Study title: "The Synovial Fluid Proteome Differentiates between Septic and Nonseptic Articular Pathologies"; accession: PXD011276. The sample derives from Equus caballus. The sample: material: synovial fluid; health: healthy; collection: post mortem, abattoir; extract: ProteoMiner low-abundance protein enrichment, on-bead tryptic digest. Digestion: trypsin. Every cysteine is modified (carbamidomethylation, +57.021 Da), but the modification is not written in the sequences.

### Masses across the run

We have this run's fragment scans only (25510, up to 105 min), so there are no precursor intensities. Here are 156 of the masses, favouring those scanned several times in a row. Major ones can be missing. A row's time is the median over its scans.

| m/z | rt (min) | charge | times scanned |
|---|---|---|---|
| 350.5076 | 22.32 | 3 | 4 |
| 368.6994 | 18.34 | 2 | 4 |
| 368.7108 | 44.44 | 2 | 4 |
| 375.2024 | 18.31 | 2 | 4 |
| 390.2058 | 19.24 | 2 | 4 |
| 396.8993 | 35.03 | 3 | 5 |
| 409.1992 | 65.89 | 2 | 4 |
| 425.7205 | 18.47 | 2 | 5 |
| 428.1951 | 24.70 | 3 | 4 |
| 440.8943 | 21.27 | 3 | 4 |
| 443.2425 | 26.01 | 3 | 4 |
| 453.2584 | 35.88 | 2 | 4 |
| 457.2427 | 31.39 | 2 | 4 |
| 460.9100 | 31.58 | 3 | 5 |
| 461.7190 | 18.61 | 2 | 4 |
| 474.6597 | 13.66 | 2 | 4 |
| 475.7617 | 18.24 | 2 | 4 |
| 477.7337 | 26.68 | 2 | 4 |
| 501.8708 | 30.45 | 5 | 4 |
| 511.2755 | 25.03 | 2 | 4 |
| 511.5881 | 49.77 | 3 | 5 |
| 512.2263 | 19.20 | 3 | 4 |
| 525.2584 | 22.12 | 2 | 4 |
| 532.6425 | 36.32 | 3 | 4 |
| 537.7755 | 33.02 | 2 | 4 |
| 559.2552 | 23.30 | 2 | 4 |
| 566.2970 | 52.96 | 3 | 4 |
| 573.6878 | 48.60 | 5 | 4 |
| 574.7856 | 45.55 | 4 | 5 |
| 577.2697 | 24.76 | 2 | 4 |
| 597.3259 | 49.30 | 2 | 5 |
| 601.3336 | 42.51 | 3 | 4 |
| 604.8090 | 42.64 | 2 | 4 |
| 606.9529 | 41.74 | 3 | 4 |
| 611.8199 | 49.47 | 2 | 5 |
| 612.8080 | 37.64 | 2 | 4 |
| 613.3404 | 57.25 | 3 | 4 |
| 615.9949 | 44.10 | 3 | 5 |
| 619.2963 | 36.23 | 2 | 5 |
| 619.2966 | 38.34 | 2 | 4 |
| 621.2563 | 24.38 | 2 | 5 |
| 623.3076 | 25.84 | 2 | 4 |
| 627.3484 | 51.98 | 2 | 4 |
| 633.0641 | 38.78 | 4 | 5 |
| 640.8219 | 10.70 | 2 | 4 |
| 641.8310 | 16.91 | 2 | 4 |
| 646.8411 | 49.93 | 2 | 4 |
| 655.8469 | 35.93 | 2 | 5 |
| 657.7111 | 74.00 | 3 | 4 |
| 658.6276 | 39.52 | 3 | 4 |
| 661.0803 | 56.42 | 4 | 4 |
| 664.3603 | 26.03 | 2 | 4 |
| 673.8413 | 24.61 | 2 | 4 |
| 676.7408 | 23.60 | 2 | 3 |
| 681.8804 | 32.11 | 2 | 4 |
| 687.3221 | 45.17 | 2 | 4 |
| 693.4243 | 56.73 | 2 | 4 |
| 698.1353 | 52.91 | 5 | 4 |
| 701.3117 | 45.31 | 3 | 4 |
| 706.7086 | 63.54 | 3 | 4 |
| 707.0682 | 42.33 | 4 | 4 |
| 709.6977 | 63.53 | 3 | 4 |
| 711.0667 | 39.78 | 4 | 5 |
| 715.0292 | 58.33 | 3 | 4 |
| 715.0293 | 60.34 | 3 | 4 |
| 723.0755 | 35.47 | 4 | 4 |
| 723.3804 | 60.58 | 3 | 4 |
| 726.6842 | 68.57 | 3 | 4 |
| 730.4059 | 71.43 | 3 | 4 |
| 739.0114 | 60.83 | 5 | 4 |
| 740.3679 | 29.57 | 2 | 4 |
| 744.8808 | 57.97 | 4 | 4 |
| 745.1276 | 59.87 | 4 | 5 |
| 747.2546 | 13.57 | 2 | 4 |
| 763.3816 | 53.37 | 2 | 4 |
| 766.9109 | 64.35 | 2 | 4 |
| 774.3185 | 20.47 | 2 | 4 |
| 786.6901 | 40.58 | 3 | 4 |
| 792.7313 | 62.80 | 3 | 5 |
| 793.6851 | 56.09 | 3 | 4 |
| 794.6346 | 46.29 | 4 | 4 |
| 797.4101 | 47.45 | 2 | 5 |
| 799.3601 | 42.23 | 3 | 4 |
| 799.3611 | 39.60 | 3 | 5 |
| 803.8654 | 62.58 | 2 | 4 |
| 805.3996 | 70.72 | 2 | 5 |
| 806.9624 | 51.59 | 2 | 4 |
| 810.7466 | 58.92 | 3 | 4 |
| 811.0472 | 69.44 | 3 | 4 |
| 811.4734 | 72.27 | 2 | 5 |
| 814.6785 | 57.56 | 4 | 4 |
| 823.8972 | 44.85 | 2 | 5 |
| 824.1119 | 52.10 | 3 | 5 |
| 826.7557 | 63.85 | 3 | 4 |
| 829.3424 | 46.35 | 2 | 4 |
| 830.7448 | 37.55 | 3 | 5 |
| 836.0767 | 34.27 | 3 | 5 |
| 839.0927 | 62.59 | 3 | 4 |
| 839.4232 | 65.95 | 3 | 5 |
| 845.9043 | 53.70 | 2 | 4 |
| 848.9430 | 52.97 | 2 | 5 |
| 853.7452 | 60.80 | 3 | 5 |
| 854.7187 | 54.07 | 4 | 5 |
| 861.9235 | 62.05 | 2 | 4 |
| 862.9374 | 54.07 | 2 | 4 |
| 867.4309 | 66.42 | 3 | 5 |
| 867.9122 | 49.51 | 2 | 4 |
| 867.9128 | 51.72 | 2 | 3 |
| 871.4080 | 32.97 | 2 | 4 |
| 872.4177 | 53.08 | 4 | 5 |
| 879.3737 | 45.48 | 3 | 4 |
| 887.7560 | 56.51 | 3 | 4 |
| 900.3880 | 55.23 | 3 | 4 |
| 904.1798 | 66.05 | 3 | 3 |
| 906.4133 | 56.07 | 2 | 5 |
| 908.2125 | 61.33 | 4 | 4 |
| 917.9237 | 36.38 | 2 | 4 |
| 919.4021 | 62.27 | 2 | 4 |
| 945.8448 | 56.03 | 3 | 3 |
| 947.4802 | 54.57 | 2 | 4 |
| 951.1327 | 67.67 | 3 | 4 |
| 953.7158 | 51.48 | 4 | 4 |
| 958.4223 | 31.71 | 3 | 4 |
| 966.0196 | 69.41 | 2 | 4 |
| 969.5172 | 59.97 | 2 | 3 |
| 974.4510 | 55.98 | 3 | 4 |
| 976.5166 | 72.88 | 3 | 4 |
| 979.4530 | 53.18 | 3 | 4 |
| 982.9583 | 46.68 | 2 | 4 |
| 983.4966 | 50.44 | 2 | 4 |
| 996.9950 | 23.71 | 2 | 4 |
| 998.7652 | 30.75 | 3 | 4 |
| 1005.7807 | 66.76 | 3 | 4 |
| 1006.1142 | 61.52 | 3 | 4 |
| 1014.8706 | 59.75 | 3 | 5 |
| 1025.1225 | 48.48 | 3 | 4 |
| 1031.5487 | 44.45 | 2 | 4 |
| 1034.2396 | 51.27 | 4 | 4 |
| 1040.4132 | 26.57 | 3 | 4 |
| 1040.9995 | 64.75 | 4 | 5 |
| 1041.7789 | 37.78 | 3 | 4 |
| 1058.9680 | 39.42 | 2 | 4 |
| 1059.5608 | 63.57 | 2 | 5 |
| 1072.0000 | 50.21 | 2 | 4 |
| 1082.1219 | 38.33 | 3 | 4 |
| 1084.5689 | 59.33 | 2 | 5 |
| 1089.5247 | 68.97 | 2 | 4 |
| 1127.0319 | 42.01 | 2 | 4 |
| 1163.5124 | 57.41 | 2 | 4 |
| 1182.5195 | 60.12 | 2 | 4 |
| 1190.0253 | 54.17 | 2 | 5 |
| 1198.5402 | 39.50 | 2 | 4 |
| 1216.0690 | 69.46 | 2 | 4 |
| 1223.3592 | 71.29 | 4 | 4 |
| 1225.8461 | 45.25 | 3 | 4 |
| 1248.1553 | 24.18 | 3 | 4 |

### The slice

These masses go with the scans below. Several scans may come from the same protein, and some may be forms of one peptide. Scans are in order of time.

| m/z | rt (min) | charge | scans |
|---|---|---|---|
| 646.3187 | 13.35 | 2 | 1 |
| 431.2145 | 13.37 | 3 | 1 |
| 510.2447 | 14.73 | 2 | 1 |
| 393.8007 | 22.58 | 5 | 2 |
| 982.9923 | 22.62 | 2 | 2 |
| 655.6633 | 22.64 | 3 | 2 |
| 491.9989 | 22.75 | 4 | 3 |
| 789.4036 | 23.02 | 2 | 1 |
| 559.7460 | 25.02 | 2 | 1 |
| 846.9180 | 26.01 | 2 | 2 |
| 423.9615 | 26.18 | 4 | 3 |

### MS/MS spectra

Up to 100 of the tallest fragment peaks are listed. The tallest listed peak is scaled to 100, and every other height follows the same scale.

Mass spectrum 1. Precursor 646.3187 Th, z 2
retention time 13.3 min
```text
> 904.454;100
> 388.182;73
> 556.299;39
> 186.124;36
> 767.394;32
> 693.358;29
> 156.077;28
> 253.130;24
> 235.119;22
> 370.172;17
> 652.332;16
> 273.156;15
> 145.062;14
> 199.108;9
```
Match: SGKDPNHFRPH (confidence 99%)
From: Serum amyloid A protein (SAA1, P19857)
Annotation: 145.06 [b2], 156.08 [y1], 186.12 [internal-GK], 235.12 [y2-H2O], 253.13 [y2], 273.16 [b3], 370.17 [b4-H2O], 388.18 [b4], 556.30 [y4], 652.33 [internal-PNHFR], 693.36 [y5], 904.45 [y7]

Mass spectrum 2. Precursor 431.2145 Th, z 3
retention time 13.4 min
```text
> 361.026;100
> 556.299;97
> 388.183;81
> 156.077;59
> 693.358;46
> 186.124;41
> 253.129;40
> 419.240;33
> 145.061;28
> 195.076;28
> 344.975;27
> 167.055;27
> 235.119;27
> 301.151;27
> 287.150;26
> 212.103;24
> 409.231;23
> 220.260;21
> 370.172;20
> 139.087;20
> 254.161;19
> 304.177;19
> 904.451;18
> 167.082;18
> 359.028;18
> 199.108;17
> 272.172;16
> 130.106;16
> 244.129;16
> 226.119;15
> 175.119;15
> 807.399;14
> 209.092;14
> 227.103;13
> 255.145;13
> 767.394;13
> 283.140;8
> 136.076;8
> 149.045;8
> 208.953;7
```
The same neutral mass as scan 1, at another charge and at about the same time. The peaks in common include that scan's b2, b4, y1, y2, y4, y5 and y7.
Match: SGKDPNHFRPH (confidence 99%)
From: Serum amyloid A protein (SAA1, P19857)
Annotation: 145.06 [b2], 156.08 [y1], 186.12 [internal-GK], 212.10 [internal-PN], 235.12 [y2-H2O], 244.13 [internal-KD], 253.13 [y2], 254.16 [internal-RP], 255.15 [b3-H2O], 301.15 [internal-GKD], 304.18 [internal-FR], 370.17 [b4-H2O], 388.18 [b4], 409.23 [y3], 556.30 [y4], 693.36 [y5], 807.40 [y6], 904.45 [y7]

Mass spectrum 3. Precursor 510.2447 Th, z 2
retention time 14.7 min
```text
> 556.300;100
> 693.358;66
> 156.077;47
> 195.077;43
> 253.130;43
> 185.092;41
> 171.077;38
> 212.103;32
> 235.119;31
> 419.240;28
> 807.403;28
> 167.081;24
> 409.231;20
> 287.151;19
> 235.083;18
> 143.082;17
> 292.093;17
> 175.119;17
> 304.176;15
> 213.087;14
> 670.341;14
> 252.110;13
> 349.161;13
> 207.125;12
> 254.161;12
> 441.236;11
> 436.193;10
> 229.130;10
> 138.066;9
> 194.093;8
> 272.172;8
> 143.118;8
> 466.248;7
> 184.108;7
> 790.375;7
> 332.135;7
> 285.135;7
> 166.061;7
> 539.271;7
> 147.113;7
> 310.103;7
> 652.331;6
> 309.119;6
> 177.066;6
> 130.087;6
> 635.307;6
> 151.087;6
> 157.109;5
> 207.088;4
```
Compared with scan 2, this peptide measures about 272.15 Da lighter. The peaks in common include scan 2's y1, y2, y3, y4, y5 and y6.
Match: DPNHFRPH (confidence 99%)
From: Serum amyloid A protein (SAA1, P19857)
Annotation: 138.07 [y1-H2O], 156.08 [y1], 184.11 [internal-PN-CO], 185.09 [a2], 195.08 [b2-H2O], 212.10 [internal-PN], 213.09 [b2], 235.12 [y2-H2O], 252.11 [internal-NH], 253.13 [y2], 254.16 [internal-RP], 285.14 [internal-HF], 304.18 [internal-FR], 309.12 [b3-H2O], 310.10 [b3-NH3], 349.16 [internal-PNH], 409.23 [y3], 441.24 [internal-HFR], 539.27 [y4-NH3], 556.30 [y4], 652.33 [internal-PNHFR], 693.36 [y5], 790.38 [y6-NH3], 807.40 [y6]

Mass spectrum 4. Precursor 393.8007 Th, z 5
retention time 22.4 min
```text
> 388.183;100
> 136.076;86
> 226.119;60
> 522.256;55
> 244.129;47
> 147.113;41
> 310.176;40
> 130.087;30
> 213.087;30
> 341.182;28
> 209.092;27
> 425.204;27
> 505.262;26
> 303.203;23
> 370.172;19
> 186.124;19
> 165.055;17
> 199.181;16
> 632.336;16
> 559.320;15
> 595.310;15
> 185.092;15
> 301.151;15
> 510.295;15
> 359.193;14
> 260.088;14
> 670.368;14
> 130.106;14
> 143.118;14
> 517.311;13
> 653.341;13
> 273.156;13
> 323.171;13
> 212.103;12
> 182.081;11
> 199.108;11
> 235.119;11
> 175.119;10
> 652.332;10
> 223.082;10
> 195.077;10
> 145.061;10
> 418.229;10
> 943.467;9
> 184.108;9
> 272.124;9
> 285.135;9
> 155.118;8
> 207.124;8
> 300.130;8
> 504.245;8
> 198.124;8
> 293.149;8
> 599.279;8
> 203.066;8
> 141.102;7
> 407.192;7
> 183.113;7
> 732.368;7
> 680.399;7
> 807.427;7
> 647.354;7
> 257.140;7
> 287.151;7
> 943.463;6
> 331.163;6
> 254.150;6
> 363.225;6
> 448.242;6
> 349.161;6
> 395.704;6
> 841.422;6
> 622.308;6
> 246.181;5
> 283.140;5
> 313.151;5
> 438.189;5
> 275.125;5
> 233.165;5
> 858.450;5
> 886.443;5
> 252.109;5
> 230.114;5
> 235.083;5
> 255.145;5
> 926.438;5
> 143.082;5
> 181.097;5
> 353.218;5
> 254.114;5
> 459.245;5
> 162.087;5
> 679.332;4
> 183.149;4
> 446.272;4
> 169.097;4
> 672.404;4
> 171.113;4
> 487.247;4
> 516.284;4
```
Against scan 1, the neutral mass is about 673.34 Da heavier. Shared peaks include scan 1's b2, b3 and b4.
Match: SGKDPNHFRPHGLPDKY (confidence 99%)
From: Serum amyloid A protein (SAA1, P19857)
Annotation: 136.08 [imm Y], 145.06 [b2], 182.08 [y1], 255.15 [b3-H2O], 273.16 [b3], 293.15 [y2-NH3], 301.15 [internal-GKD], 310.18 [y2], 341.18 [internal-KDP], 349.16 [internal-PNH], 370.17 [b4-H2O], 388.18 [b4], 407.19 [y3-H2O], 425.20 [y3], 448.24 [internal-RPHG], 504.25 [y4-H2O], 522.26 [y4], 595.31 [b16+++], 599.28 [b6], 652.33 [internal-PNHFR], 732.37 [y12-NH3++]

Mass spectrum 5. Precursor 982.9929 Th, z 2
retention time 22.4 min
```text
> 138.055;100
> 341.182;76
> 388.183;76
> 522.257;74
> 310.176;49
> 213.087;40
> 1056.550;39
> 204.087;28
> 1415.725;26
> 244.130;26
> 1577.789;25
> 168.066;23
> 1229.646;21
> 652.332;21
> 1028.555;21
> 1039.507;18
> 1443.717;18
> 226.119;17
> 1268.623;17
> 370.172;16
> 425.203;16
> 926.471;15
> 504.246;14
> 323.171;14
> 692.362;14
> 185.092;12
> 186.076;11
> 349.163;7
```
Same neutral mass as scan 4, in a different charge state and at about the same time. The peaks in common include scan 4's b4, y2, y3 and y4.
Match: SGKDPNHFRPHGLPDKY (confidence 90%)
From: Serum amyloid A protein (SAA1, P19857)
Annotation: 185.09 [internal-DP-CO], 213.09 [internal-DP], 244.13 [internal-KD], 310.18 [y2], 341.18 [internal-KDP], 349.16 [internal-PNH], 370.17 [b4-H2O], 388.18 [b4], 425.20 [y3], 504.25 [y4-H2O], 522.26 [y4], 652.33 [internal-PNHFR], 692.36 [y6], 926.47 [y8], 1039.51 [b9], 1229.65 [y10], 1415.73 [a13], 1443.72 [b13], 1577.79 [y13]

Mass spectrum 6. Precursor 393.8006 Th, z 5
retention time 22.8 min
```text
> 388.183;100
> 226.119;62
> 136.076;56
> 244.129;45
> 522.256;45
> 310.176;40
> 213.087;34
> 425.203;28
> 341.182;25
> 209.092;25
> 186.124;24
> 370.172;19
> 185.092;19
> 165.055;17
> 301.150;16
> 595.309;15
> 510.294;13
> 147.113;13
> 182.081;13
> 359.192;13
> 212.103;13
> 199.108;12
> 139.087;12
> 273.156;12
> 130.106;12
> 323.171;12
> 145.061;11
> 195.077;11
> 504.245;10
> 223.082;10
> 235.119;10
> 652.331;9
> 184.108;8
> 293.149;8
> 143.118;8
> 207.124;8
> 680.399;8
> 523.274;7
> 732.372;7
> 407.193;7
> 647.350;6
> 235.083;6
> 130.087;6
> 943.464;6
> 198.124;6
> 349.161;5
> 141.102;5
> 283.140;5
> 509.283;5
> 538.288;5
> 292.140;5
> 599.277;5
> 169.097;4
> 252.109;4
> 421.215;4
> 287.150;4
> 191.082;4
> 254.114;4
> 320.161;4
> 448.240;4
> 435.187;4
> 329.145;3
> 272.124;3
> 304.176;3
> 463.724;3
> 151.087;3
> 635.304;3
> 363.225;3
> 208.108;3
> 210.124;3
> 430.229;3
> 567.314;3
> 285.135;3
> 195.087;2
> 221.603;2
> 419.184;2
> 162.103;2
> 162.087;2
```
Same precursor as scan 4 and at about the same time. The peaks in common include scan 4's b3, b4, b6, b16+++, y1, y2, y3 and y4.
Match: SGKDPNHFRPHGLPDKY (confidence 99%)
From: Serum amyloid A protein (SAA1, P19857)
Annotation: 136.08 [imm Y], 145.06 [b2], 182.08 [y1], 273.16 [b3], 292.14 [internal-PHG], 293.15 [y2-NH3], 301.15 [internal-GKD], 310.18 [y2], 341.18 [internal-KDP], 349.16 [internal-PNH], 370.17 [b4-H2O], 388.18 [b4], 407.19 [y3-H2O], 425.20 [y3], 448.24 [internal-RPHG], 504.25 [y4-H2O], 522.26 [y4], 538.29 [internal-HFRP], 595.31 [b16+++], 599.28 [b6], 652.33 [internal-PNHFR]

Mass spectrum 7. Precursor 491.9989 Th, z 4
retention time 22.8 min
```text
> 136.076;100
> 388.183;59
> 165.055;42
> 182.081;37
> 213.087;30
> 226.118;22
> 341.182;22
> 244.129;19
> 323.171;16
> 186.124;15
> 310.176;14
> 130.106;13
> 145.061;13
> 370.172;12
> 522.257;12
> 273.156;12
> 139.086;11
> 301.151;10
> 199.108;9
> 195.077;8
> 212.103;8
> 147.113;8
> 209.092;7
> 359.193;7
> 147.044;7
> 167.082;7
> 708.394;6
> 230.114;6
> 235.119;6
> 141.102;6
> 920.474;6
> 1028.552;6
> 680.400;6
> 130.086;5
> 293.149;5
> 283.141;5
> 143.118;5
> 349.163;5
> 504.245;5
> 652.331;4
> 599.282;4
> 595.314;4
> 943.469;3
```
The same neutral mass as scan 6, in a different charge state and at about the same time. Shared peaks include that scan's b2, b3, b4, b6, y1, y2 and y4.
Match: SGKDPNHFRPHGLPDKY (confidence 90%)
From: Serum amyloid A protein (SAA1, P19857)
Annotation: 136.08 [imm Y], 145.06 [b2], 182.08 [y1], 186.12 [internal-GK], 212.10 [internal-PN], 213.09 [internal-DP], 235.12 [internal-PH], 244.13 [internal-KD], 273.16 [b3], 293.15 [y2-NH3], 301.15 [internal-GKD], 310.18 [y2], 341.18 [internal-KDP], 349.16 [internal-PNH], 370.17 [b4-H2O], 388.18 [b4], 504.25 [y4-H2O], 522.26 [y4], 599.28 [b6], 652.33 [internal-PNHFR]

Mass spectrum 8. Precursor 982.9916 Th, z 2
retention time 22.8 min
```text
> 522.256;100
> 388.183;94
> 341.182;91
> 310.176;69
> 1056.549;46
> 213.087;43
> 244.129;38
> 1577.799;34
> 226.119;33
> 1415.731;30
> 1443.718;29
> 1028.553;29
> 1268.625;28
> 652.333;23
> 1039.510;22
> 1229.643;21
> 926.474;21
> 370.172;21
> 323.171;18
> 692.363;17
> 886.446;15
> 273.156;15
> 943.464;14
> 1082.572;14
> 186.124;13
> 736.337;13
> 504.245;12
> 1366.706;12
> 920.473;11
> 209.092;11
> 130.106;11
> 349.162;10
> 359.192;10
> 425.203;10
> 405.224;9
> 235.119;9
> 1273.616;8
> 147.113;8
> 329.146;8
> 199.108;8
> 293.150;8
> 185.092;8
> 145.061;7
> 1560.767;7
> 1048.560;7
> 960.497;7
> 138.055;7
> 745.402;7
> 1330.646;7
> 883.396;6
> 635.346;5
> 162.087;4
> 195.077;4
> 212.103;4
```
Same neutral mass as scan 4, in a different charge state and at about the same time. Recurring here: scan 4's b2, b3, b4, y2, y3 and y4.
Match: SGKDPNHFRPHGLPDKY (confidence 99%)
From: Serum amyloid A protein (SAA1, P19857)
Annotation: 145.06 [b2], 185.09 [internal-DP-CO], 186.12 [internal-GK], 212.10 [internal-PN], 213.09 [internal-DP], 235.12 [internal-PH], 244.13 [internal-KD], 273.16 [b3], 293.15 [y2-NH3], 310.18 [y2], 341.18 [internal-KDP], 349.16 [internal-PNH], 370.17 [b4-H2O], 388.18 [b4], 405.22 [internal-PHGL], 425.20 [y3], 504.25 [y4-H2O], 522.26 [y4], 635.35 [y5], 652.33 [internal-PNHFR], 692.36 [y6], 736.34 [b7], 883.40 [b8], 926.47 [y8], 1039.51 [b9], 1082.57 [y9], 1229.64 [y10], 1273.62 [b11], 1330.65 [b12], 1366.71 [y11], 1415.73 [a13], 1443.72 [b13], 1560.77 [y13-NH3], 1577.80 [y13]

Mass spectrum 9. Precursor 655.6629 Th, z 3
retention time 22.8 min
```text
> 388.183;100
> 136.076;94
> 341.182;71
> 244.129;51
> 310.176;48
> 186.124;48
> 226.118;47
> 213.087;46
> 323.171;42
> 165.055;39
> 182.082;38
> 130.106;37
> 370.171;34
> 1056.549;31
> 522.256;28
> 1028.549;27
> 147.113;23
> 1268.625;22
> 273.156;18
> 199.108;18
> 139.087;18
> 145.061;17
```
Same neutral mass as scan 4, in a different charge state and at about the same time. Recurring here: scan 4's b2, b3, b4, y1, y2 and y4.
Match: SGKDPNHFRPHGLPDKY (confidence 90%)
From: Serum amyloid A protein (SAA1, P19857)
Annotation: 136.08 [imm Y], 145.06 [b2], 182.08 [y1], 186.12 [internal-GK], 213.09 [internal-DP], 244.13 [internal-KD], 273.16 [b3], 310.18 [y2], 341.18 [internal-KDP], 370.17 [b4-H2O], 388.18 [b4], 522.26 [y4]

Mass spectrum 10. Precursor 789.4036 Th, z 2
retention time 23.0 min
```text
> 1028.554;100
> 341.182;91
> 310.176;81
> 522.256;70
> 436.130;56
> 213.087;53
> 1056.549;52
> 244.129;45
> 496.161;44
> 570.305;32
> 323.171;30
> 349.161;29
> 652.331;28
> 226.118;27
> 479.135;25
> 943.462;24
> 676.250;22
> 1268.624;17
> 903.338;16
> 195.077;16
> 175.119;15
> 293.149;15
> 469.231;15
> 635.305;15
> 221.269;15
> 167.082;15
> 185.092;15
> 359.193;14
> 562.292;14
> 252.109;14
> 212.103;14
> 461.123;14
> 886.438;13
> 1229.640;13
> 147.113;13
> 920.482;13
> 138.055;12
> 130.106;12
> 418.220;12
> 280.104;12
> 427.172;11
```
Compared with scan 7, this peptide measures about 387.17 Da lighter. Shared peaks include that scan's y2 and y4. Shifted by that mass: scan 7's b6 to 212.10 (b2 here).
Match: PNHFRPHGLPDKY (confidence 99%)
From: Serum amyloid A protein (SAA1, P19857)
Annotation: 195.08 [b2-NH3], 212.10 [b2], 293.15 [y2-NH3], 310.18 [y2], 341.18 [internal-PDK], 349.16 [b3], 522.26 [y4], 635.31 [b5-NH3], 652.33 [b5], 886.44 [b7], 943.46 [b8], 1028.55 [a9], 1056.55 [b9], 1229.64 [y10], 1268.62 [b11]

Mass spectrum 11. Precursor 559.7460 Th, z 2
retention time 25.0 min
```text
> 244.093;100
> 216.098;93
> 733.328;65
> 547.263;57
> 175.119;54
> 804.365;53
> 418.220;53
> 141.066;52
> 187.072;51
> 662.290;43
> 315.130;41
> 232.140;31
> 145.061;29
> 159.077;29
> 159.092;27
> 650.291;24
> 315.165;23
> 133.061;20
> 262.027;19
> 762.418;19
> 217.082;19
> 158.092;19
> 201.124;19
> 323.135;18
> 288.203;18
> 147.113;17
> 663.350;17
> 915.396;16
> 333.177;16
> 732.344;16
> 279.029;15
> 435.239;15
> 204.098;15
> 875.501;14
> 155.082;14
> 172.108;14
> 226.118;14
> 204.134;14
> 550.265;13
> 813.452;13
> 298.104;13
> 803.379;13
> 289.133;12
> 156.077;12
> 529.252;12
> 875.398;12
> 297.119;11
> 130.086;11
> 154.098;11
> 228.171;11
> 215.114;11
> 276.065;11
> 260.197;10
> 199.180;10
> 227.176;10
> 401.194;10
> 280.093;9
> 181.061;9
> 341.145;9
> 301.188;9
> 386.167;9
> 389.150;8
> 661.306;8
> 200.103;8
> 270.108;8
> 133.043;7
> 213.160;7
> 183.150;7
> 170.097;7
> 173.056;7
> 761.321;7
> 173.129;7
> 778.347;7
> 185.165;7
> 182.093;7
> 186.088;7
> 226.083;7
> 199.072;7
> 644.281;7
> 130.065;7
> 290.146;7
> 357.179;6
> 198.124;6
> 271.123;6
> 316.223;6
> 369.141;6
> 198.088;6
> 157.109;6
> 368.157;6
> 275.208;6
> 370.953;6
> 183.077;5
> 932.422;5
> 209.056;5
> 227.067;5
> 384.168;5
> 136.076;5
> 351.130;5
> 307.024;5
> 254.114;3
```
Match: ADQAAN(+0.98)EWGR (confidence 98%)
From: Serum amyloid A protein (SAA1, P19857)
Annotation: 157.11 [y1-H2O], 158.09 [y1-NH3], 159.08 [a2], 159.09 [imm W], 175.12 [y1], 187.07 [b2], 215.11 [y2-NH3], 232.14 [y2], 297.12 [b3-H2O], 298.10 [b3-NH3], 315.13 [b3], 323.14 [y5-NH3++], 368.16 [b4-H2O], 369.14 [b4-NH3], 386.17 [b4], 401.19 [y3-NH3], 418.22 [y3], 529.25 [y4-H2O], 547.26 [y4], 644.28 [y5-H2O], 662.29 [y5], 733.33 [y6], 804.37 [y7], 915.40 [y8-NH3], 932.42 [y8]

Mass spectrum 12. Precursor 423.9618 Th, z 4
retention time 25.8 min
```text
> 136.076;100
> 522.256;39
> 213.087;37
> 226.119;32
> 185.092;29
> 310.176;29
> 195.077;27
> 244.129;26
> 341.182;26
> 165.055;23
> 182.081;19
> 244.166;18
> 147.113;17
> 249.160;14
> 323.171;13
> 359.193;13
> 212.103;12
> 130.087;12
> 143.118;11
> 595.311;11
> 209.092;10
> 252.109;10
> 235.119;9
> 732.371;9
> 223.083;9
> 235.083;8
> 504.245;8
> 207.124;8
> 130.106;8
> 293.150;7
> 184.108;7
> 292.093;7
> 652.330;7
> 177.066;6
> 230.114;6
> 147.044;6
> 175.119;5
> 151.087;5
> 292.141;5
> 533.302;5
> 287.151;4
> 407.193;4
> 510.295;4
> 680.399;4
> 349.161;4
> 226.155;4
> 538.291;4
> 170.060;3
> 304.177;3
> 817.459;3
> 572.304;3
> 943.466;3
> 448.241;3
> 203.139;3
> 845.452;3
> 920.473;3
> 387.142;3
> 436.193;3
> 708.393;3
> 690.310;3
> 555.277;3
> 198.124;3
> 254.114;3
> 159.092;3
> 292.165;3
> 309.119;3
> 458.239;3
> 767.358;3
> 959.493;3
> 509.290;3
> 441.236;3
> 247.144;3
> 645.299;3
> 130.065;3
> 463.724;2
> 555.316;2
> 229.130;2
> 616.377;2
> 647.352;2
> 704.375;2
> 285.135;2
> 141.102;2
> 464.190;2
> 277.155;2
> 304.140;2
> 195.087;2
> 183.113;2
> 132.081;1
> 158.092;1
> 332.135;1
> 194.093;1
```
Relative to scan 10, this peptide measures about 115.03 Da heavier. Recurring here: that scan's y2 and y4. Moved by the same mass: that scan's b3 to 464.19 (b4 here), b5 to 767.36 (b6 here).
Match: DPNHFRPHGLPDKY (confidence 90%)
From: Serum amyloid A protein (SAA1, P19857)
Annotation: 136.08 [imm Y], 182.08 [y1], 185.09 [a2], 195.08 [b2-H2O], 213.09 [b2], 292.14 [internal-PHG], 292.17 [y2-H2O], 293.15 [y2-NH3], 309.12 [b3-H2O], 310.18 [y2], 341.18 [internal-PDK], 349.16 [internal-PNH], 407.19 [y3-H2O], 436.19 [a4], 441.24 [internal-HFR], 448.24 [internal-RPHG], 464.19 [b4], 504.25 [y4-H2O], 522.26 [y4], 538.29 [internal-HFRP], 555.28 [internal-NHFR], 652.33 [internal-PNHFR], 767.36 [b6]

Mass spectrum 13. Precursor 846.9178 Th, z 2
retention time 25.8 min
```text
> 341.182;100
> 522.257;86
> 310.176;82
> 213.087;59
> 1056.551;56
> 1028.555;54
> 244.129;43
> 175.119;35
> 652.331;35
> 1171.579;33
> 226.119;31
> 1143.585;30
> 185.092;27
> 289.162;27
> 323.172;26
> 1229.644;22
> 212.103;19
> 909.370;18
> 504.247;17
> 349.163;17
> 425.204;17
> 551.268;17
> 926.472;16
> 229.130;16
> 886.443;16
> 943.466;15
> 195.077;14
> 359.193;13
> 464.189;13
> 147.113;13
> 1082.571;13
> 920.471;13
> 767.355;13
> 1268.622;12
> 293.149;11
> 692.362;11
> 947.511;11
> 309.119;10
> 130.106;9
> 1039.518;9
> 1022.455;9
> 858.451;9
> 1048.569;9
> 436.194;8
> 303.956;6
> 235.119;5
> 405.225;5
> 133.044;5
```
Same neutral mass as scan 12, at another charge and at about the same time. The peaks in common include that scan's b2, b4, b6, y2 and y4.
Match: DPNHFRPHGLPDKY (confidence 99%)
From: Serum amyloid A protein (SAA1, P19857)
Annotation: 185.09 [a2], 195.08 [b2-H2O], 212.10 [internal-PN], 213.09 [b2], 235.12 [internal-PH], 244.13 [internal-DK], 293.15 [y2-NH3], 309.12 [b3-H2O], 310.18 [y2], 341.18 [internal-PDK], 349.16 [internal-PNH], 405.23 [internal-PHGL], 425.20 [y3], 436.19 [a4], 464.19 [b4], 504.25 [y4-H2O], 522.26 [y4], 652.33 [internal-PNHFR], 692.36 [y6], 767.36 [b6], 926.47 [y8], 1082.57 [y9], 1143.59 [a10], 1171.58 [b10], 1229.64 [y10], 1268.62 [b11]

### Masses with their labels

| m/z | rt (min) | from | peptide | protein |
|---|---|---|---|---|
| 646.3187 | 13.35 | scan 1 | SGKDPNHFRPH | SAA1 |
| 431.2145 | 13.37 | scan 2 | SGKDPNHFRPH | SAA1 |
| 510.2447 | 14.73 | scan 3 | DPNHFRPH | SAA1 |
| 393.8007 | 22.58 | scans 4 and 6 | SGKDPNHFRPHGLPDKY | SAA1 |
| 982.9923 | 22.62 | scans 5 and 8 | SGKDPNHFRPHGLPDKY | SAA1 |
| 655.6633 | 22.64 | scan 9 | SGKDPNHFRPHGLPDKY | SAA1 |
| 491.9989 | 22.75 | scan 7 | SGKDPNHFRPHGLPDKY | SAA1 |
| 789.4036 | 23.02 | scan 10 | PNHFRPHGLPDKY | SAA1 |
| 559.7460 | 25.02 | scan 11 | ADQAAN(+0.98)EWGR | SAA1 |
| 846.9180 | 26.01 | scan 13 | DPNHFRPHGLPDKY | SAA1 |
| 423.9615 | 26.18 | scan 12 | DPNHFRPHGLPDKY | SAA1 |

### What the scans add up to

- Scans 1, 2, 3, 4, 5, 6, 7, 8, 9, 10, 11, 12 and 13: 6 peptides of Serum amyloid A protein (SAA1, P19857). These scans cover residues 84-110 of its 110 residues.